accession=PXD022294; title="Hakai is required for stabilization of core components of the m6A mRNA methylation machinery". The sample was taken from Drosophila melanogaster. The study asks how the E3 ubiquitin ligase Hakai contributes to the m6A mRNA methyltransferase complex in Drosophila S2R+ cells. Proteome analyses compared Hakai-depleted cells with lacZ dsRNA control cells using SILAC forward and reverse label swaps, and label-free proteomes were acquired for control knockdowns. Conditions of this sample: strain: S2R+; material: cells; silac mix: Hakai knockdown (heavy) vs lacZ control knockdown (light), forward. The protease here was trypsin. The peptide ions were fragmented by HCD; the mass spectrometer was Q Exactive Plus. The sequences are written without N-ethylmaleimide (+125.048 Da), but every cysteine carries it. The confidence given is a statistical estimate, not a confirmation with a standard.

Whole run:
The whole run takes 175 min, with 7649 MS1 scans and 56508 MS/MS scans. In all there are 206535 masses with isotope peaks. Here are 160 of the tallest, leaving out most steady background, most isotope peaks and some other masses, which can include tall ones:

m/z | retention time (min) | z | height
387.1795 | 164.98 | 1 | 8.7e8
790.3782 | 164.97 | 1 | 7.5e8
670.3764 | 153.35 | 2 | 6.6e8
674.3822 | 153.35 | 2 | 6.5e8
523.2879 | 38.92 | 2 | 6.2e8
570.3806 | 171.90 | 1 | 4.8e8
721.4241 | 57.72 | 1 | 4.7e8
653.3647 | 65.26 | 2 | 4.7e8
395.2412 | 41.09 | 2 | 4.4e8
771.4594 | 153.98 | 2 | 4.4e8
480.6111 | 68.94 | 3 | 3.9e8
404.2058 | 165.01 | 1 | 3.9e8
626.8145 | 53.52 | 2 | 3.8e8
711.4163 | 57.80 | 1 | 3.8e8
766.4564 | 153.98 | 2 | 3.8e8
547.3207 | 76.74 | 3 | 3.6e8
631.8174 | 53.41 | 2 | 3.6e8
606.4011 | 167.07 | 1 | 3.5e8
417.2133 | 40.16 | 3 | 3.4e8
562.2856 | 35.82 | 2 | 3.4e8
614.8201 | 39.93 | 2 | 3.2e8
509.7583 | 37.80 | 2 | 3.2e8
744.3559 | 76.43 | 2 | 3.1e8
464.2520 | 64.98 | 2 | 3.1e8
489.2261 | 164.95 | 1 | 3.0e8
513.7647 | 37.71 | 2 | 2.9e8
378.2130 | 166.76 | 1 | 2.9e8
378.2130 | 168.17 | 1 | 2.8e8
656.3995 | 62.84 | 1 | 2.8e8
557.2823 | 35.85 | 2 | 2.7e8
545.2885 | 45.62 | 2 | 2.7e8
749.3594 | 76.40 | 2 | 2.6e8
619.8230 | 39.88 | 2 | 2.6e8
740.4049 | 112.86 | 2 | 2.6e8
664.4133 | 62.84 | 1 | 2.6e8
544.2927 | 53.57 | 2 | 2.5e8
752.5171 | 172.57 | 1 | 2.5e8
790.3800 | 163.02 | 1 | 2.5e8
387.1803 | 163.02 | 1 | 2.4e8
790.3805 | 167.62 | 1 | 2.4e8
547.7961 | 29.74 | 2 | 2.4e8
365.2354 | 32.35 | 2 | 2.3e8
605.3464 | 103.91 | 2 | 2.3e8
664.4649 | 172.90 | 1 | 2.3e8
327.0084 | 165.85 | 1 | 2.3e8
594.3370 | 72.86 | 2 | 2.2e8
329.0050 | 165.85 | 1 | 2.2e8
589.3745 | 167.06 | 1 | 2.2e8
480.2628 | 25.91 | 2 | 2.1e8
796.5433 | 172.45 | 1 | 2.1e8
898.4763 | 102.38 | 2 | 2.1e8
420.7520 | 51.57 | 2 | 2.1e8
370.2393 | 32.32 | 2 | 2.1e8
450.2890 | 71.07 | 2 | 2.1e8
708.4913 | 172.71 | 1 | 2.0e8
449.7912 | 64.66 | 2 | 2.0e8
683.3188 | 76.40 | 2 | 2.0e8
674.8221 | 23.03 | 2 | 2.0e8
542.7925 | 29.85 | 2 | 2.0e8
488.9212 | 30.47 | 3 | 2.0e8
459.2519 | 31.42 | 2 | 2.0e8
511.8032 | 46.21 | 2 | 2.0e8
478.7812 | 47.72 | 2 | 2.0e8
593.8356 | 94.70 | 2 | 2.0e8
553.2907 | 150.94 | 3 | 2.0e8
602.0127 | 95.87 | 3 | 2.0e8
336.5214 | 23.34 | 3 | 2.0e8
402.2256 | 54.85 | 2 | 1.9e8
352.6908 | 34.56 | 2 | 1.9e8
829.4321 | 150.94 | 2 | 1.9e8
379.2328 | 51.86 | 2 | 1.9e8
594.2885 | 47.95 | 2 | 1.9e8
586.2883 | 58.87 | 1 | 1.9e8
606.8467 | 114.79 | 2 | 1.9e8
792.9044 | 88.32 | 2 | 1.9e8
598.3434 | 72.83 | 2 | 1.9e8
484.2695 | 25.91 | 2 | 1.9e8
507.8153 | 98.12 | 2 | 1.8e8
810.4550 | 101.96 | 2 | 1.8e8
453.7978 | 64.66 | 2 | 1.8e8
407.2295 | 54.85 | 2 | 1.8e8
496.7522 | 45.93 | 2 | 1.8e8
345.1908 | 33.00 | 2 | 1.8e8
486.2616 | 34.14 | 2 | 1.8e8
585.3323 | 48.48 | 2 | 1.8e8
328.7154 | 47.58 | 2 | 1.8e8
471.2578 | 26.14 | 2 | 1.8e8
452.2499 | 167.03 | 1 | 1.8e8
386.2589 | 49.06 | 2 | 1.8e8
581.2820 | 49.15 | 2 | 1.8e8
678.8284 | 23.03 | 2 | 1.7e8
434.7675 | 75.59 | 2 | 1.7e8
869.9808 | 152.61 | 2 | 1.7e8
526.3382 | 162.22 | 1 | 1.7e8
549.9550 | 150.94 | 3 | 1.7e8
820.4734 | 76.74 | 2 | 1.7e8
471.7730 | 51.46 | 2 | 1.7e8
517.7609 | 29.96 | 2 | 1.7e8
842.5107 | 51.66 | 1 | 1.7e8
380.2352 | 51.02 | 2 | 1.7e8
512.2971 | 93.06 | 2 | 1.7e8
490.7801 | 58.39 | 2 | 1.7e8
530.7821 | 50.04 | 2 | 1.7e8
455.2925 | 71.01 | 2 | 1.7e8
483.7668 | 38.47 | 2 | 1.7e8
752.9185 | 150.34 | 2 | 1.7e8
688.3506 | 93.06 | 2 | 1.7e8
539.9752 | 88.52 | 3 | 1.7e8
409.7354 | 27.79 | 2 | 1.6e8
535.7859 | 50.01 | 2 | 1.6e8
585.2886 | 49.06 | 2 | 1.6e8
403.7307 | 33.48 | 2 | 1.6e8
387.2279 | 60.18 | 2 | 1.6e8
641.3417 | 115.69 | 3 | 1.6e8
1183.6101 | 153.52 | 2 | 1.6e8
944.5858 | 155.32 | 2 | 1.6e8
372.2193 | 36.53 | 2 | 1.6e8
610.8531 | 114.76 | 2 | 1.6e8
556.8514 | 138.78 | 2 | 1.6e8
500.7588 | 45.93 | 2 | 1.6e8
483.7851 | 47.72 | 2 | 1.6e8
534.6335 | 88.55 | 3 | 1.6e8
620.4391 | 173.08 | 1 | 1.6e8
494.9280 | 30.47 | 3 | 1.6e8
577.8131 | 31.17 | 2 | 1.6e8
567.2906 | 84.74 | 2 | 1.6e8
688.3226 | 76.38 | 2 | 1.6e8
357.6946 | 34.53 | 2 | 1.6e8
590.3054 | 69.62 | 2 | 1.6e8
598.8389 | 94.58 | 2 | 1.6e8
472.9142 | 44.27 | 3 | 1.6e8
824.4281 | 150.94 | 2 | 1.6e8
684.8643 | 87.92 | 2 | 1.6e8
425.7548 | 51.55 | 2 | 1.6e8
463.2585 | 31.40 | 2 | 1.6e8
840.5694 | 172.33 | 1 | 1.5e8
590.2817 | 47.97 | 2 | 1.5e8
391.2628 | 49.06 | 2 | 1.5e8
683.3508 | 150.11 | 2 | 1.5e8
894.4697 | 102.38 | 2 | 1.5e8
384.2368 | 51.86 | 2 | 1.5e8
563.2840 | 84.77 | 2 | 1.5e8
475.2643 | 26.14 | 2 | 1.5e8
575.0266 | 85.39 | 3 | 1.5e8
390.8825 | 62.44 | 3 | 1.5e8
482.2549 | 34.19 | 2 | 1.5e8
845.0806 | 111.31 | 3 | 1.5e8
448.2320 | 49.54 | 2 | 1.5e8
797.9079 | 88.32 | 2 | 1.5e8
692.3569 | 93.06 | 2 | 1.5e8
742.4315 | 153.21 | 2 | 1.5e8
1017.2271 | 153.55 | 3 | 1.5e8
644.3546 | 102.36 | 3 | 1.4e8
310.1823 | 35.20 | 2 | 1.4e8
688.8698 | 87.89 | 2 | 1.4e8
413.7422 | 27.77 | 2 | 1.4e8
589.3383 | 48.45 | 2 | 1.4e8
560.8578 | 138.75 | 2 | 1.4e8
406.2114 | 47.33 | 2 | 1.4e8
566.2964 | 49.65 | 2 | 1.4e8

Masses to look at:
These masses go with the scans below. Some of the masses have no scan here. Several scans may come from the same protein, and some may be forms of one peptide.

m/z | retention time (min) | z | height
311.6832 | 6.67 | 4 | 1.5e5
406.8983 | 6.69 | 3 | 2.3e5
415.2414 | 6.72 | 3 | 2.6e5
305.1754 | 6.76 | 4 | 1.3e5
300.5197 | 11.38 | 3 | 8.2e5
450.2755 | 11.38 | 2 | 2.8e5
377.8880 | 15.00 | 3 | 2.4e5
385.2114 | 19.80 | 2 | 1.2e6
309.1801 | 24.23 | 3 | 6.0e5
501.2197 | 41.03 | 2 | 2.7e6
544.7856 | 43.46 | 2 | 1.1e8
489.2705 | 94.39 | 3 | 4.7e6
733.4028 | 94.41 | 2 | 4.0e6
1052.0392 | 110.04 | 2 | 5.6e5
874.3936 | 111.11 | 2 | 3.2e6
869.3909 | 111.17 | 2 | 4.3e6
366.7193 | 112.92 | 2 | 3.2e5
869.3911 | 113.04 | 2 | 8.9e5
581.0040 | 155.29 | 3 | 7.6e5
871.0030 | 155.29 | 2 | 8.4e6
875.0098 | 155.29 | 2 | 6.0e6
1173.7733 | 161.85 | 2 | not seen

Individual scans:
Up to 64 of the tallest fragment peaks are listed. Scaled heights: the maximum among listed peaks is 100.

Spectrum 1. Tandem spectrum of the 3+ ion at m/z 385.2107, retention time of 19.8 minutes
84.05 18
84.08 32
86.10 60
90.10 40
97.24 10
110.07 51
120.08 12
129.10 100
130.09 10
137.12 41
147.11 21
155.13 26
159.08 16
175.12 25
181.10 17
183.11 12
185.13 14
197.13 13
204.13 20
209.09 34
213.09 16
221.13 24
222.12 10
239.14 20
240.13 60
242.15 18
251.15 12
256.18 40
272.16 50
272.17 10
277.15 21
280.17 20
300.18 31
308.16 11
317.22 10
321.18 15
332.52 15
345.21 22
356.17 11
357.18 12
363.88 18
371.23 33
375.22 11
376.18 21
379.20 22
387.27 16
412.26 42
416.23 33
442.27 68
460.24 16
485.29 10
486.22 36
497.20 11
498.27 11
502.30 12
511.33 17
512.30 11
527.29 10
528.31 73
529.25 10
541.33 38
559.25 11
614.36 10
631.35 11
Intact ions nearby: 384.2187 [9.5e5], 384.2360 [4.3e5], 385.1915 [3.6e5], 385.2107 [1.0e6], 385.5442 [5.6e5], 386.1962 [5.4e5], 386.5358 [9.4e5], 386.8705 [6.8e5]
Possible identities: unknown

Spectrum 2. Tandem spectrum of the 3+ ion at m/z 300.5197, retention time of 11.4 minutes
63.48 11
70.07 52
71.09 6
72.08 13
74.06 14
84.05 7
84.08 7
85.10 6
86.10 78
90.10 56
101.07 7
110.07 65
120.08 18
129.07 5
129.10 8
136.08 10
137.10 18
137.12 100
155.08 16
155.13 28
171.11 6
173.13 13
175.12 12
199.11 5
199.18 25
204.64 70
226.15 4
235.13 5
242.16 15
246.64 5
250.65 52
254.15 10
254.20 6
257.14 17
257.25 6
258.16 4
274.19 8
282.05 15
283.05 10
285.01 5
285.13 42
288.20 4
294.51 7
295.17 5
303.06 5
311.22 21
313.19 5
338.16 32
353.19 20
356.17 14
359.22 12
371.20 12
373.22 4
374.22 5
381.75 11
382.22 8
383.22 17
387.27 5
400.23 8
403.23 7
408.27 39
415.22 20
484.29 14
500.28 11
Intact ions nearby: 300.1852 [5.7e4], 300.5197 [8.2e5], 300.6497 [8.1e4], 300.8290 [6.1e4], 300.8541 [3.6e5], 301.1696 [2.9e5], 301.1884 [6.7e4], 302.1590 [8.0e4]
Possible identities:
  HFAK[Label:13C(6)15N(2)]PGVK[Label:13C(6)15N(2)] (near certain)
Matched peaks: 155.13 y1 +K[Label:13C(6)15N(2)], 254.20 y2 +V, 311.22 y3 +G, 408.27 y4 +P, 204.64 y4^2, 381.75 y7^2 +FAK[Label:13C(6)15N(2)], 285.13 b2 +HF, 356.17 b3 +A, 246.64 b4^2 +K[Label:13C(6)15N(2)], 295.17 b5^2 +P, 373.22 b7^2 +GV, 137.12 y1-H2O, 338.16 b3-H2O, 257.14 a2, 294.51 precursor-H2O^3, 254.15 int. PGV, 70.07 P immonium, 72.08 V immonium, 110.07 H immonium, 120.08 F immonium

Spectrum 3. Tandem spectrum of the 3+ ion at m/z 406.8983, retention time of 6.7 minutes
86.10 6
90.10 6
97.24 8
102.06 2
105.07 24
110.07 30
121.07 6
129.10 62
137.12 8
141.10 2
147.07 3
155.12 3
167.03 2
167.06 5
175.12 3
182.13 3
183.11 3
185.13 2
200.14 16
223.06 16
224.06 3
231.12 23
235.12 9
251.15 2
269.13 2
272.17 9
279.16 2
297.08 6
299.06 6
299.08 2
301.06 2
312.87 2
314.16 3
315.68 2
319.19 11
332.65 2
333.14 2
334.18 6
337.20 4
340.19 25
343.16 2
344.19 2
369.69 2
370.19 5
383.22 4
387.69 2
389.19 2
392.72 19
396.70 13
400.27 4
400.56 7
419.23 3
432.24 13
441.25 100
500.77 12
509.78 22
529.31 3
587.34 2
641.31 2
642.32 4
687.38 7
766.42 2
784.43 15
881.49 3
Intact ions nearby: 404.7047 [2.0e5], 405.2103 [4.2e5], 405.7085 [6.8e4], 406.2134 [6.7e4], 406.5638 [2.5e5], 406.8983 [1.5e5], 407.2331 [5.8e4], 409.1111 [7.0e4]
Possible identities:
  AKHPPGTEKPR with an M+1 precursor (near certain)
Matched peaks: 175.12 y1 +R, 272.17 y2 +P, 400.27 y3 +K, 529.31 y4 +E, 315.68 y5^2 +T, 687.38 y6 +G, 344.19 y6^2, 784.43 y7 +P, 392.72 y7^2, 881.49 y8 +P, 441.25 y8^2, 509.78 y9^2 +H, 340.19 y9^3, 200.14 b2 +AK, 337.20 b3 +H, 766.42 y7-H2O, 432.24 y8-H2O^2, 500.77 y9-H2O^2, 182.13 b2-H2O, 183.11 b2-NH3, 319.19 b3-H2O, 400.56 precursor-H2O^3, 235.12 int. HP, 102.06 E immonium, 110.07 H immonium

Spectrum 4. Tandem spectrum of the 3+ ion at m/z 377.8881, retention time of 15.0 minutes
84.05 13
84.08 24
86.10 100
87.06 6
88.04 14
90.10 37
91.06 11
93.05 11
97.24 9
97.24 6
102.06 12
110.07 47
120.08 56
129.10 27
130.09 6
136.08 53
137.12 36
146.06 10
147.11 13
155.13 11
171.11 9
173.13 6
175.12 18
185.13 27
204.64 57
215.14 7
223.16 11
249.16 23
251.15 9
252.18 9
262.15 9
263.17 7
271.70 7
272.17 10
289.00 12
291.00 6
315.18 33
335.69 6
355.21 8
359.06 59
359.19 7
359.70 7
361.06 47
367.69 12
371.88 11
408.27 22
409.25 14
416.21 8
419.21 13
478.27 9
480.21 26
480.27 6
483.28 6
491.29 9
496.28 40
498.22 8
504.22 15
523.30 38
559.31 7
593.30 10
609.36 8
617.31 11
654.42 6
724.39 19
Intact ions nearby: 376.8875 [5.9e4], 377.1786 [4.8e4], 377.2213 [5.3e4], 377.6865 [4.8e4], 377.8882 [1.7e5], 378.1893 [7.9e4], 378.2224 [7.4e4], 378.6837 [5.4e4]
Possible identities:
  R[Label:13C(6)15N(4)]LESLDSK[Label:13C(6)15N(2)]R[Label:13C(6)15N(4)] (near certain)
Matched peaks: 185.13 y1 +R[Label:13C(6)15N(4)], 408.27 y3 +SK[Label:13C(6)15N(2)], 204.64 y3^2, 523.30 y4 +D, 262.15 y4^2, 483.28 y8^2, 409.25 b3 +R[Label:13C(6)15N(4)]LE, 496.28 b4 +S, 609.36 b5 +L, 724.39 b6 +D, 478.27 b4-H2O, 371.88 precursor-H2O^3, 84.05 E-H2O immonium, 86.10 L/I immonium, 88.04 D immonium, 102.06 E immonium

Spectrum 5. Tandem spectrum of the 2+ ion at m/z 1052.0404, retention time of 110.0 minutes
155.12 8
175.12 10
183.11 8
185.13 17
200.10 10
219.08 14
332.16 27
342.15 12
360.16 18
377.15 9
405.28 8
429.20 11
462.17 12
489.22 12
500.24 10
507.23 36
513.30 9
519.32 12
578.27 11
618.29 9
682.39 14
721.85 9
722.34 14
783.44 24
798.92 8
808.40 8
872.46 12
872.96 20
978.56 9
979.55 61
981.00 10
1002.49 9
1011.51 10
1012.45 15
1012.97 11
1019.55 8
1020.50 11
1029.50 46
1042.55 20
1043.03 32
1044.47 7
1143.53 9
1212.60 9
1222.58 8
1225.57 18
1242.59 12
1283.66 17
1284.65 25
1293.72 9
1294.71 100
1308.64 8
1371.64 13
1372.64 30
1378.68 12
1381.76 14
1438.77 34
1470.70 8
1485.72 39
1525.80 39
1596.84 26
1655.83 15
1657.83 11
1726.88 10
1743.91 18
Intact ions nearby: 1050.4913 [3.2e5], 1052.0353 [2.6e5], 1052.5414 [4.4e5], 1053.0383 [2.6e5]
Possible identities: none found

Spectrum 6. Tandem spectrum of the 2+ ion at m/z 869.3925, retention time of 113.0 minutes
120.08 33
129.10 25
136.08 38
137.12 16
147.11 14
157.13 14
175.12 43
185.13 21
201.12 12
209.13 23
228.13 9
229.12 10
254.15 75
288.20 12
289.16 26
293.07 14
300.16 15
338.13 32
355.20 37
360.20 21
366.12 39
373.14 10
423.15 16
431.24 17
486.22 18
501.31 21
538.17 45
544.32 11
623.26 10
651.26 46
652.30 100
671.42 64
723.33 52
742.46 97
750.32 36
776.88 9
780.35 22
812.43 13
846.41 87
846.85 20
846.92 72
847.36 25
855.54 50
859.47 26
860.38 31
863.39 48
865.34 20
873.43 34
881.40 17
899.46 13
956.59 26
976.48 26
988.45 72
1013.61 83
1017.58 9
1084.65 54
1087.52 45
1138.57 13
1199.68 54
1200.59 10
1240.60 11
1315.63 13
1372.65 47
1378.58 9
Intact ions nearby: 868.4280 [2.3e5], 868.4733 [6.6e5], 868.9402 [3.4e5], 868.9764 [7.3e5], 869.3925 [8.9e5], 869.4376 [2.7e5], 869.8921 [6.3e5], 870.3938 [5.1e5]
Possible identities:
  CHGDLVDCTLAAGGR (near certain)
Matched peaks: 175.12 y1 +R, 289.16 y3 +GG, 360.20 y4 +A, 431.24 y5 +A, 544.32 y6 +L, 873.43 y8 +CT, 988.45 y9 +D, 1087.52 y10 +V, 1315.63 y12 +DL, 1372.65 y13 +G, 366.12 b2 +CH, 423.15 b3 +G, 538.17 b4 +D, 651.26 b5 +L, 750.32 b6 +V, 1378.58 b11, 486.22 y9-NH3^2, 338.13 a2, 623.26 a5, 860.38 precursor-H2O^2

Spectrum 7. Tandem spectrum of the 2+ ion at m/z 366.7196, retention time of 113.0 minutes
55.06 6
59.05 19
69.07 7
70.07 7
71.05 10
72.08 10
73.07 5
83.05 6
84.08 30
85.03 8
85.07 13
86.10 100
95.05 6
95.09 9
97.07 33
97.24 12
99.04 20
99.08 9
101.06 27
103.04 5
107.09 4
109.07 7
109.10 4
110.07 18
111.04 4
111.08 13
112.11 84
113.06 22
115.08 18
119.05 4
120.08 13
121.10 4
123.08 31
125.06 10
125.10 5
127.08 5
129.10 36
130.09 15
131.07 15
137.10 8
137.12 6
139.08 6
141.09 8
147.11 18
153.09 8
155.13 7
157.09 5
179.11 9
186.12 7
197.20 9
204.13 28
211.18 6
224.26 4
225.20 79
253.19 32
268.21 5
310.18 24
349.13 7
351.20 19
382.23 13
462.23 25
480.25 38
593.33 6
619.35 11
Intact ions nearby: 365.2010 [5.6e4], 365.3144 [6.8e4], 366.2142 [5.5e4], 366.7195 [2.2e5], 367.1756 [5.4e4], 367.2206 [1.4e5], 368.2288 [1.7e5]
Possible identities: not identified

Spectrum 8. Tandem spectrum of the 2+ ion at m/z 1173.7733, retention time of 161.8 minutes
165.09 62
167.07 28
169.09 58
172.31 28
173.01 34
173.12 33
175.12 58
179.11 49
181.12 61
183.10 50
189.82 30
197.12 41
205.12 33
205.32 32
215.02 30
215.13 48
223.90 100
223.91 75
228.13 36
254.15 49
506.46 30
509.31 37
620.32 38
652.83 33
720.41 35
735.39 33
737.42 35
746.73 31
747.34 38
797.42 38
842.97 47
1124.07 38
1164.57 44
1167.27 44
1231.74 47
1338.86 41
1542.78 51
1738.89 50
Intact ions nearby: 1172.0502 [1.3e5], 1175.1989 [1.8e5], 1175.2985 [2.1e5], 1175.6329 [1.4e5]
Possible identities: none found

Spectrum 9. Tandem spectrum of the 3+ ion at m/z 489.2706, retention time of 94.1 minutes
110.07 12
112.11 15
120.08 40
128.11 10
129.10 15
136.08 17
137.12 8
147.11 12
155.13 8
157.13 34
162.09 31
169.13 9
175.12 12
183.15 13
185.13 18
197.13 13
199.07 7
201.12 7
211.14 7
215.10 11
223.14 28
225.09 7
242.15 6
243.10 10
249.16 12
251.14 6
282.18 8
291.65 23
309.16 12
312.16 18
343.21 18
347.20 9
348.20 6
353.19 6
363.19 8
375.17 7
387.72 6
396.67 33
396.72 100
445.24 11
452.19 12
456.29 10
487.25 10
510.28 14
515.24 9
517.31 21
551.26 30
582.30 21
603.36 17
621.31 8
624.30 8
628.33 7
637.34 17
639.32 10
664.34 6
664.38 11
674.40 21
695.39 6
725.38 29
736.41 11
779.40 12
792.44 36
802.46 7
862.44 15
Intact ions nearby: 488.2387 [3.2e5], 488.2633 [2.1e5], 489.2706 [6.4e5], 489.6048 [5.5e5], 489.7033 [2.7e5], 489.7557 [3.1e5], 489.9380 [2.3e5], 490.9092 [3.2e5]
Possible identities:
  HDQAVIQAFLPAR (near certain)
Matched peaks: 175.12 y1 +R, 343.21 y3 +PA, 456.29 y4 +L, 603.36 y5 +F, 674.40 y6 +A, 802.46 y7 +Q, 452.19 b4, 551.26 b5 +V, 637.34 b12-H2O^2, 282.18 int. LPA, 110.07 H immonium, 120.08 F immonium

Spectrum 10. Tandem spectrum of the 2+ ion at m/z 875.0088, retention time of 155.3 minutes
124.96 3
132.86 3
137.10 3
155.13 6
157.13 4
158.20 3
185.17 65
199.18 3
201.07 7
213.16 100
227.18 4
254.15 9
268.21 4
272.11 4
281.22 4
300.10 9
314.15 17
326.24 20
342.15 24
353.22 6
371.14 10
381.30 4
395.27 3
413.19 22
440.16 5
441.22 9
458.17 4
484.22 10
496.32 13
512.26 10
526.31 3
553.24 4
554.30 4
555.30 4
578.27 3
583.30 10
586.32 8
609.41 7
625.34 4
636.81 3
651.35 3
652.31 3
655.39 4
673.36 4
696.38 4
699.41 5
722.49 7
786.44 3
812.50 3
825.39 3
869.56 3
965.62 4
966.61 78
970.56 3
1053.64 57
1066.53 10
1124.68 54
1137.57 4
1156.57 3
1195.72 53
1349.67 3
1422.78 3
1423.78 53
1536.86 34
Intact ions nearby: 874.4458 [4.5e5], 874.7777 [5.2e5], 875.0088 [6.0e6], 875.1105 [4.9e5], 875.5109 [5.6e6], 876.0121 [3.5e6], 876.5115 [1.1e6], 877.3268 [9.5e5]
Possible identities:
  IVLCAASPFLLDLLK[Label:13C(6)15N(2)] (near certain)
Matched peaks: 155.13 y1 +K[Label:13C(6)15N(2)], 268.21 y2 +L, 381.30 y3 +L, 496.32 y4 +D, 609.41 y5 +L, 722.49 y6 +L, 869.56 y7 +F, 966.61 y8 +P, 1053.64 y9 +S, 1124.68 y10 +A, 1195.72 y11 +A, 1423.78 y12 +C, 1536.86 y13 +L, 213.16 b2 +IV, 326.24 b3 +L, 554.30 b4 +C, 625.34 b5 +A, 696.38 b6 +A, 185.17 a2, 526.31 a4, 199.18 int. LL-CO, 227.18 int. LL, 272.11 int. CA-CO, 300.10 int. CA, 314.15 int. LC-CO, 342.15 int. LC, 371.14 int. CAA, 413.19 int. LCA, 441.22 int. VLC, 458.17 int. CAAS, 484.22 int. LCAA, 512.26 int. VLCA, 586.32 int. PFLLD, 699.41 int. PFLLDL

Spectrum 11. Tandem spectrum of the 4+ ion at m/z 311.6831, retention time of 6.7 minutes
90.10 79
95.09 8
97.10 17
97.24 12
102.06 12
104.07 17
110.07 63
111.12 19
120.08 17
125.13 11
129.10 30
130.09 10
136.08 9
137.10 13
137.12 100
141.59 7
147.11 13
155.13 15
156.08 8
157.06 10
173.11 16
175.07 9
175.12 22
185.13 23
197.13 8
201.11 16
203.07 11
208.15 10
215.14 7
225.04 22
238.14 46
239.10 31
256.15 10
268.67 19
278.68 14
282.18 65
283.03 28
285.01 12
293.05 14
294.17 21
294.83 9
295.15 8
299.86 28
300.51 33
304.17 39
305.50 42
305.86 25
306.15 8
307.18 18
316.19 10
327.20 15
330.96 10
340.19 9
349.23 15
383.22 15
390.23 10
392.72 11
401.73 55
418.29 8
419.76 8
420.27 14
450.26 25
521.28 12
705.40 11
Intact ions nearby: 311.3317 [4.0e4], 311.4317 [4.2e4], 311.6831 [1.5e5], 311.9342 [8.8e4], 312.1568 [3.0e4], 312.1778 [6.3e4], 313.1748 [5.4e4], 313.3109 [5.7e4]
Possible identities:
  AK[Label:13C(6)15N(2)]HPPGTEK[Label:13C(6)15N(2)]PR[Label:13C(6)15N(4)] (near certain)
Matched peaks: 185.13 y1 +R[Label:13C(6)15N(4)], 282.18 y2 +P, 141.59 y2^2, 418.29 y3 +K[Label:13C(6)15N(2)], 705.40 y6 +GTE, 401.73 y7^2 +P, 450.26 y8^2 +P, 300.51 y8^3, 208.15 b2 +AK[Label:13C(6)15N(2)], 173.11 b3^2 +H, 392.72 y7-H2O^2, 327.20 b3-H2O, 340.19 b7-H2O^2, 307.18 precursor-H2O^4, 102.06 E immonium, 110.07 H immonium

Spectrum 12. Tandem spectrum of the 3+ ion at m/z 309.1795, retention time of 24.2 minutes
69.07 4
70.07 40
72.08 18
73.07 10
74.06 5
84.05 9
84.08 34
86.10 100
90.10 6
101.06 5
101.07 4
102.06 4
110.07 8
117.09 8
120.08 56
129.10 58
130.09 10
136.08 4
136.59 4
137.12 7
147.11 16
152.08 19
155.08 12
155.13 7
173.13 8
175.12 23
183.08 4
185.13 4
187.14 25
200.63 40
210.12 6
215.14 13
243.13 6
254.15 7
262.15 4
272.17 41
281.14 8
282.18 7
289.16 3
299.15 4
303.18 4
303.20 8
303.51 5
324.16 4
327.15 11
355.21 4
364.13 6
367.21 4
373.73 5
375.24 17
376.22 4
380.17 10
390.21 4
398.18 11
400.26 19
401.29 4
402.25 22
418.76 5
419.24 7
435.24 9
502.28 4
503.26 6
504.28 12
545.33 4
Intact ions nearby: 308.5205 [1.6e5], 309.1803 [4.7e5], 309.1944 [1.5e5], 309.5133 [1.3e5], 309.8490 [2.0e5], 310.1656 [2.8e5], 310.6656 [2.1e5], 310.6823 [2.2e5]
Possible identities:
  [Acetyl]-HFAKPGVK (very likely)
Matched peaks: 147.11 y1 +K, 74.06 y1^2, 303.20 y3 +GV, 400.26 y4 +P, 200.63 y4^2, 373.73 y7^2 +FAK, 327.15 b2 +[Acetyl]-HF, 398.18 b3 +A, 390.21 b7^2, 129.10 y1-H2O, 130.09 y1-NH3, 380.17 b3-H2O, 152.08 a1, 299.15 a2, 303.18 precursor-H2O^3, 303.51 precursor-NH3^3, 254.15 int. PGV, 70.07 P immonium, 72.08 V immonium, 84.08 K-NH3 immonium, 110.07 H immonium, 120.08 F immonium

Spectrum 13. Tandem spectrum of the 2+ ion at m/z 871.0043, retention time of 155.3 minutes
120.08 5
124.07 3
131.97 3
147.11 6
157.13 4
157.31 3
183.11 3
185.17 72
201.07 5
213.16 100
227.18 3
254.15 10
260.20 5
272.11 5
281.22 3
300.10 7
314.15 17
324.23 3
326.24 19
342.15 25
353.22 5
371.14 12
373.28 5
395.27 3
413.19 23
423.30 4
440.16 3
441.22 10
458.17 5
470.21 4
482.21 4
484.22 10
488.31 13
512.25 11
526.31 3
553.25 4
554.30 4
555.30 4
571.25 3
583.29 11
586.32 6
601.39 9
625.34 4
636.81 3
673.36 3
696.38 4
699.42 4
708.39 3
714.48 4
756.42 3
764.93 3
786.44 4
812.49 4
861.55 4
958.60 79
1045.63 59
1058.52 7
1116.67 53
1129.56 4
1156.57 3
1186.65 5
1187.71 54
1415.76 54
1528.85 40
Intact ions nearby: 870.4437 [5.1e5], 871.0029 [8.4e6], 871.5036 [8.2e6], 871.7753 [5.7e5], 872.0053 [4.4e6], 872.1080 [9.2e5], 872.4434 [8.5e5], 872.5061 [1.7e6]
Relative to scan 10, the neutral mass is about 8.01 Da lighter. The peaks in common include that scan's b2, b3, b4, b5 and b6. Shifted by that mass: that scan's y1 to 147.11, y2 to 260.20, y3 to 373.28, y4 to 488.31, y5 to 601.39.
Possible identities:
  IVLCAASPFLLDLLK (near certain)
Matched peaks: 147.11 y1 +K, 260.20 y2 +L, 373.28 y3 +L, 488.31 y4 +D, 601.39 y5 +L, 714.48 y6 +L, 861.55 y7 +F, 958.60 y8 +P, 1045.63 y9 +S, 1116.67 y10 +A, 1187.71 y11 +A, 1415.76 y12 +C, 708.39 y12^2, 1528.85 y13 +L, 764.93 y13^2, 213.16 b2 +IV, 326.24 b3 +L, 554.30 b4 +C, 625.34 b5 +A, 696.38 b6 +A, 185.17 a2, 526.31 a4, 227.18 int. LL, 272.11 int. CA-CO, 300.10 int. CA, 314.15 int. LC-CO, 342.15 int. LC, 371.14 int. CAA, 413.19 int. LCA, 441.22 int. VLC, 458.17 int. CAAS, 484.22 int. LCAA, 512.25 int. VLCA, 586.32 int. PFLLD, 120.08 F immonium

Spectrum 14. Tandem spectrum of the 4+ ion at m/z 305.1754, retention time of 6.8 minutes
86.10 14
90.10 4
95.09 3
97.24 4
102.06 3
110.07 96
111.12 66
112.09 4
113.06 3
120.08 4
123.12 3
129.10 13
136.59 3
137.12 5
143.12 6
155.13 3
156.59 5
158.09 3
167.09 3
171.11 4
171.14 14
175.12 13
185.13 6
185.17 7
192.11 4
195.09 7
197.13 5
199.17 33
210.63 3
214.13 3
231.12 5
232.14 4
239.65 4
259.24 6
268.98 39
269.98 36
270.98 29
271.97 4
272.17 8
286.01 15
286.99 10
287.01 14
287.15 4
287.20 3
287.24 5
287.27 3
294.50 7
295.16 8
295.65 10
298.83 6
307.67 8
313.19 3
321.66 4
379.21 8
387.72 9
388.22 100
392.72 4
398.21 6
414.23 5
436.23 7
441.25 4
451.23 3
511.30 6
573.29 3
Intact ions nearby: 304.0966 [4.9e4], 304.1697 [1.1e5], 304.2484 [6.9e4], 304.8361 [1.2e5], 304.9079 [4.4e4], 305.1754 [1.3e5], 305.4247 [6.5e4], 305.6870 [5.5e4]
Possible identities:
  AKHPPGTEKPR (very likely)
Matched peaks: 175.12 y1 +R, 272.17 y2 +P, 136.59 y2^2, 392.72 y7^2, 441.25 y8^2 +P, 294.50 y8^3, 158.09 y1-NH3, 511.30 y4-H2O, 102.06 E immonium, 110.07 H immonium, 112.09 R-NH3 immonium

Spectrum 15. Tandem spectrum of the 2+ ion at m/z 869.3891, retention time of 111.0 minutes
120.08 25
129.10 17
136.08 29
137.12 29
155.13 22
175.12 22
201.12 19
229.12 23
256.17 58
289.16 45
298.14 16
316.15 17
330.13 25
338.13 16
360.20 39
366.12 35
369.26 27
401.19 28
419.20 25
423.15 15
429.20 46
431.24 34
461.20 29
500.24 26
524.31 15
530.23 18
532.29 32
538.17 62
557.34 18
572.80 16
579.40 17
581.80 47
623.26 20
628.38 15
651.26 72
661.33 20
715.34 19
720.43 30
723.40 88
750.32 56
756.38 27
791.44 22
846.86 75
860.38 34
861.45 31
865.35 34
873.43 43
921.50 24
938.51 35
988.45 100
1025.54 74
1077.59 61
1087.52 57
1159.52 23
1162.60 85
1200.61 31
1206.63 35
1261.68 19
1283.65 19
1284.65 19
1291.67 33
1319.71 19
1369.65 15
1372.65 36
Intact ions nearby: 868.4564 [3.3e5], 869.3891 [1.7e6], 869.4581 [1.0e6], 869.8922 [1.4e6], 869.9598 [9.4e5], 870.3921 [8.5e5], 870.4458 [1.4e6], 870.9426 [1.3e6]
The same precursor as scan 6, but 2 min earlier. The peaks in common include that scan's y1, y3, y4, y5, y8, y9, y10 and y13.
Possible identities:
  CHGDLVDCTLAAGGR (near certain)
Matched peaks: 175.12 y1 +R, 289.16 y3 +GG, 360.20 y4 +A, 431.24 y5 +A, 873.43 y8 +CTL, 988.45 y9 +D, 1087.52 y10 +V, 1200.61 y11 +L, 1372.65 y13 +GD, 366.12 b2 +CH, 423.15 b3 +G, 538.17 b4 +D, 651.26 b5 +L, 750.32 b6 +V, 865.35 b7 +D, 338.13 a2, 623.26 a5, 860.38 precursor-H2O^2

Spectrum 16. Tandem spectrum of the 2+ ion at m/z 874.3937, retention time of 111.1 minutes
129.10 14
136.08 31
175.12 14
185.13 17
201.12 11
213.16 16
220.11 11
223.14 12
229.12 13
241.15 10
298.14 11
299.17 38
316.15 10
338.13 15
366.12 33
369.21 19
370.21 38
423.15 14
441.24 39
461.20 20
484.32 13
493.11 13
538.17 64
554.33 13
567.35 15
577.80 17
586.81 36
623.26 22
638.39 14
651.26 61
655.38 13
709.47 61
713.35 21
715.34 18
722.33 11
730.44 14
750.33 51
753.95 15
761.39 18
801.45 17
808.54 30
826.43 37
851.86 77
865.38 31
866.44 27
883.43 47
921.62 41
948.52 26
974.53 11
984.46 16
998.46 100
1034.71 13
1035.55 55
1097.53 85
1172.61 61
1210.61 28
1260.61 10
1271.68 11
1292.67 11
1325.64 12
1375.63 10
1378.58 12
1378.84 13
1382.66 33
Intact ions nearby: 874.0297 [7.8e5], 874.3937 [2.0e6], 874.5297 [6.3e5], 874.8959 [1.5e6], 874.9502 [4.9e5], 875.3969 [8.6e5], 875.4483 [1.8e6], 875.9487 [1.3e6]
Relative to scan 6, the neutral mass is about 10.00 Da heavier. Recurring here: that scan's b2, b3, b4, b5, b6 and b11. Shifted by that mass: scan 6's y1 to 185.13, y3 to 299.17, y4 to 370.21, y5 to 441.24, y6 to 554.33.
Possible identities:
  CHGDLVDCTLAAGGR[Label:13C(6)15N(4)] (near certain)
Matched peaks: 185.13 y1 +R[Label:13C(6)15N(4)], 299.17 y3 +GG, 370.21 y4 +A, 441.24 y5 +A, 554.33 y6 +L, 655.38 y7 +T, 883.43 y8 +C, 998.46 y9 +D, 1097.53 y10 +V, 1210.61 y11 +L, 1325.64 y12 +D, 1382.66 y13 +G, 366.12 b2 +CH, 423.15 b3 +G, 538.17 b4 +D, 651.26 b5 +L, 750.33 b6 +V, 1378.58 b11, 338.13 a2, 623.26 a5, 722.33 a6, 865.38 precursor-H2O^2, 201.12 int. DL-CO, 213.16 int. LV, 229.12 int. DL

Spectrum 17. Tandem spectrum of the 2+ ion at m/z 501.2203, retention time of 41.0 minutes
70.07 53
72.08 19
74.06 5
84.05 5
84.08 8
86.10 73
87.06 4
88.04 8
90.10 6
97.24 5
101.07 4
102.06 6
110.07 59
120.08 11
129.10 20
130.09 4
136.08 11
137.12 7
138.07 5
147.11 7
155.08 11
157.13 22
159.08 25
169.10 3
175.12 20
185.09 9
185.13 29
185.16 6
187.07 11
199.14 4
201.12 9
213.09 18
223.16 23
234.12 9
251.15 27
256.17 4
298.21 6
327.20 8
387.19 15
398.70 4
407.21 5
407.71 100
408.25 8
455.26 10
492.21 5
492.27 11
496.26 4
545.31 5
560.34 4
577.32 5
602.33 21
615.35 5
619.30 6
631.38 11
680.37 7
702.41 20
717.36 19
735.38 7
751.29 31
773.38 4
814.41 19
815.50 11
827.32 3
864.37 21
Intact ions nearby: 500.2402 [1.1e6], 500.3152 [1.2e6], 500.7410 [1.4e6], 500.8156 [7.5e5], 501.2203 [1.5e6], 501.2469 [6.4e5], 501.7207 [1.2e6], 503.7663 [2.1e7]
Possible identities:
  HLM[Oxidation]SNCR (long shot)
Matched peaks: 175.12 y1 +R, 751.29 y5, 864.37 y6 +L, 251.15 b2 +HL, 827.32 b6, 223.16 a2, 492.21 precursor-H2O^2, 86.10 L/I immonium, 87.06 N immonium, 110.07 H immonium

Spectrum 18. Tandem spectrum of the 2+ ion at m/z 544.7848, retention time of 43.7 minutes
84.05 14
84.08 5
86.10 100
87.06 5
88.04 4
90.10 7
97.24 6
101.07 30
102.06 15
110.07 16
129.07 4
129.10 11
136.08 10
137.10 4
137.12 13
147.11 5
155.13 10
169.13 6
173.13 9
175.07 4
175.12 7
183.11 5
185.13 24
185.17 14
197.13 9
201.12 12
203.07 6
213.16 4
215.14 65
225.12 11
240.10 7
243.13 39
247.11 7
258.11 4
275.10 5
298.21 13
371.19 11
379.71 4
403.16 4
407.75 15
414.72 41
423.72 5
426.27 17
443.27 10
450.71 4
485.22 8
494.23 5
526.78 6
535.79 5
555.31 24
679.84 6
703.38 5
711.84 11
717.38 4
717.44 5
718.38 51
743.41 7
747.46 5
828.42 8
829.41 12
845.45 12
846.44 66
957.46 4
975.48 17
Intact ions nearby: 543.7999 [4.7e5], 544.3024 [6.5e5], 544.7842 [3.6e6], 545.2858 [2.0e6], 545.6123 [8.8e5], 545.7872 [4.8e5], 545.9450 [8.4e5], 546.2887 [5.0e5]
Possible identities:
  IEQLAEETR (likely)
Matched peaks: 175.12 y1 +R, 718.38 y6, 846.44 y7 +Q, 423.72 y7^2, 975.48 y8 +E, 243.13 b2 +IE, 371.19 b3 +Q, 555.31 b5 +LA, 828.42 y7-H2O, 829.41 y7-NH3, 414.72 y7-H2O^2, 957.46 y8-H2O, 225.12 b2-H2O, 215.14 a2, 185.13 int. LA, 240.10 int. EQ-H2O, 258.11 int. EQ, 84.05 E-H2O immonium, 86.10 L/I immonium, 101.07 Q immonium, 102.06 E immonium

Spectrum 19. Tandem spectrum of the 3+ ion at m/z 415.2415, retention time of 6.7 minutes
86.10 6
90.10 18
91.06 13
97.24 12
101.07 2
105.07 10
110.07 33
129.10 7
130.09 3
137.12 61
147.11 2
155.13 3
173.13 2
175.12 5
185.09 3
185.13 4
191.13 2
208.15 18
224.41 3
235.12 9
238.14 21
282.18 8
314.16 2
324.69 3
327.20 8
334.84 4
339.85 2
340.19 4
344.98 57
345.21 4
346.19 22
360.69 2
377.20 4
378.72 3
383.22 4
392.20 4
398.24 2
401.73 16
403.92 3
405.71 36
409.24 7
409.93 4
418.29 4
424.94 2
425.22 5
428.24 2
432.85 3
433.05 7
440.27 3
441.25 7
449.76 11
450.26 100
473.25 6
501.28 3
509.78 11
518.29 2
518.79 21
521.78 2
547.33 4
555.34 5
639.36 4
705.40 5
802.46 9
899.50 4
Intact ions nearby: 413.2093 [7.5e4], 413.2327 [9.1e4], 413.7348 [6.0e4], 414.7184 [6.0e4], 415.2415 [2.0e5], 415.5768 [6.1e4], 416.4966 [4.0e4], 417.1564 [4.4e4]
The same neutral mass as scan 11, in a different charge state and at about the same time. Recurring here: that scan's b2, y1, y2, y3, y6, y7^2 and y8^2.
Possible identities:
  AK[Label:13C(6)15N(2)]HPPGTEK[Label:13C(6)15N(2)]PR[Label:13C(6)15N(4)] (near certain)
Matched peaks: 185.13 y1 +R[Label:13C(6)15N(4)], 282.18 y2 +P, 418.29 y3 +K[Label:13C(6)15N(2)], 547.33 y4 +E, 324.69 y5^2 +T, 705.40 y6 +G, 802.46 y7 +P, 401.73 y7^2, 899.50 y8 +P, 450.26 y8^2, 518.79 y9^2 +H, 346.19 y9^3, 208.15 b2 +AK[Label:13C(6)15N(2)], 345.21 b3 +H, 441.25 y8-H2O^2, 509.78 y9-H2O^2, 191.13 b2-NH3, 327.20 b3-H2O, 340.19 b7-H2O^2, 521.78 b10-NH3^2, 409.24 precursor-H2O^3, 235.12 int. HP, 110.07 H immonium

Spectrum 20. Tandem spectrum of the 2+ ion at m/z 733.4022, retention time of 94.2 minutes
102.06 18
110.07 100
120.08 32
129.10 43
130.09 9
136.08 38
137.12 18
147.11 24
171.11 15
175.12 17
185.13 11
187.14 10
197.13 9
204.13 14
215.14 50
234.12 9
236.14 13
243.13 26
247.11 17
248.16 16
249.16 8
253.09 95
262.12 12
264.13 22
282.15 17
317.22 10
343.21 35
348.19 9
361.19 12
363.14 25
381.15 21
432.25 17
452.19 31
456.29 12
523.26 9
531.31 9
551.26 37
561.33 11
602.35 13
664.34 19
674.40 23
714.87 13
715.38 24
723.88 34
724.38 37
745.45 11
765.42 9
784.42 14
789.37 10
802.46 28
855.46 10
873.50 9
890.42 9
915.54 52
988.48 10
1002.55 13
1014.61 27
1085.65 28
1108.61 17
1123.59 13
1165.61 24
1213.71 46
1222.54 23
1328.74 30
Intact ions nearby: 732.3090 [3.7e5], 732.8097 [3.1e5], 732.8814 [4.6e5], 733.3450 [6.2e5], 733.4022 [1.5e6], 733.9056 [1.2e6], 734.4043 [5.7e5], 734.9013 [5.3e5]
The same neutral mass as scan 9, in a different charge state and at about the same time. The peaks in common include scan 9's b4, b5, y1, y3, y4, y6 and y7.
Possible identities:
  HDQAVIQAFLPAR (near certain)
Matched peaks: 175.12 y1 +R, 343.21 y3 +PA, 456.29 y4 +L, 674.40 y6 +AF, 802.46 y7 +Q, 915.54 y8 +I, 1014.61 y9 +V, 1085.65 y10 +A, 1213.71 y11 +Q, 1328.74 y12 +D, 253.09 b2 +HD, 381.15 b3 +Q, 452.19 b4 +A, 551.26 b5 +V, 664.34 b6 +I, 1123.59 b10, 363.14 b3-H2O, 523.26 a5, 171.11 int. AV, 110.07 H immonium, 120.08 F immonium

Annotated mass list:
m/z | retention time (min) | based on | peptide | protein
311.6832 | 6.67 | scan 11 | AK[Label:13C(6)15N(2)]HPPGTEK[Label:13C(6)15N(2)]PR[Label:13C(6)15N(4)] | Trl
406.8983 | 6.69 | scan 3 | AKHPPGTEKPR with an M+1 precursor | Trl
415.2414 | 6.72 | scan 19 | AK[Label:13C(6)15N(2)]HPPGTEK[Label:13C(6)15N(2)]PR[Label:13C(6)15N(4)] | Trl
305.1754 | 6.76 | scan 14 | AKHPPGTEKPR | Trl
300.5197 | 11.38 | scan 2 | HFAK[Label:13C(6)15N(2)]PGVK[Label:13C(6)15N(2)] | Trl
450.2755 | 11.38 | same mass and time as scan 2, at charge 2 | HFAK[Label:13C(6)15N(2)]PGVK[Label:13C(6)15N(2)] | Trl
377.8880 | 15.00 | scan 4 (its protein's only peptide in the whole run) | R[Label:13C(6)15N(4)]LESLDSK[Label:13C(6)15N(2)]R[Label:13C(6)15N(4)] | Fic (rests on one peptide)
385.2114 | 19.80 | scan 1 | unlabelled | -
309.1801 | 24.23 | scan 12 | [Acetyl]-HFAKPGVK | Trl
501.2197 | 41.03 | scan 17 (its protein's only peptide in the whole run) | HLM[Oxidation]SNCR (only a guess) | HDC11254 (Q6IKW3), if the peptide is right (rests on one peptide)
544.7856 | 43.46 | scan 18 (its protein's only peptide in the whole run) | IEQLAEETR (uncertain) | Ccdc114, if the peptide is right (rests on one peptide)
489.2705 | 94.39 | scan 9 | HDQAVIQAFLPAR | Trl
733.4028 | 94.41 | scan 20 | HDQAVIQAFLPAR | Trl
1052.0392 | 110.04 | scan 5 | unlabelled | -
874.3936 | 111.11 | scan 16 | CHGDLVDCTLAAGGR[Label:13C(6)15N(4)] | Trl
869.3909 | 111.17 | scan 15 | CHGDLVDCTLAAGGR | Trl
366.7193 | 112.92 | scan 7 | unlabelled | -
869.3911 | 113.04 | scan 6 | CHGDLVDCTLAAGGR | Trl
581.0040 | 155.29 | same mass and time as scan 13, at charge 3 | IVLCAASPFLLDLLK | Trl
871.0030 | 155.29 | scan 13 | IVLCAASPFLLDLLK | Trl
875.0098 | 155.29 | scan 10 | IVLCAASPFLLDLLK[Label:13C(6)15N(2)] | Trl
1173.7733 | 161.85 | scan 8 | unlabelled | -

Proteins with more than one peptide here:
- Scans 2, 3, 6, 9, 10, 11, 12, 13, 14, 15, 16, 19 and 20: 5 peptides of Transcription activator GAGA (Trl, Q08605). These scans cover residues 29-43, 50-64, 197-209, 324-334 and 366-373 of its 581 residues.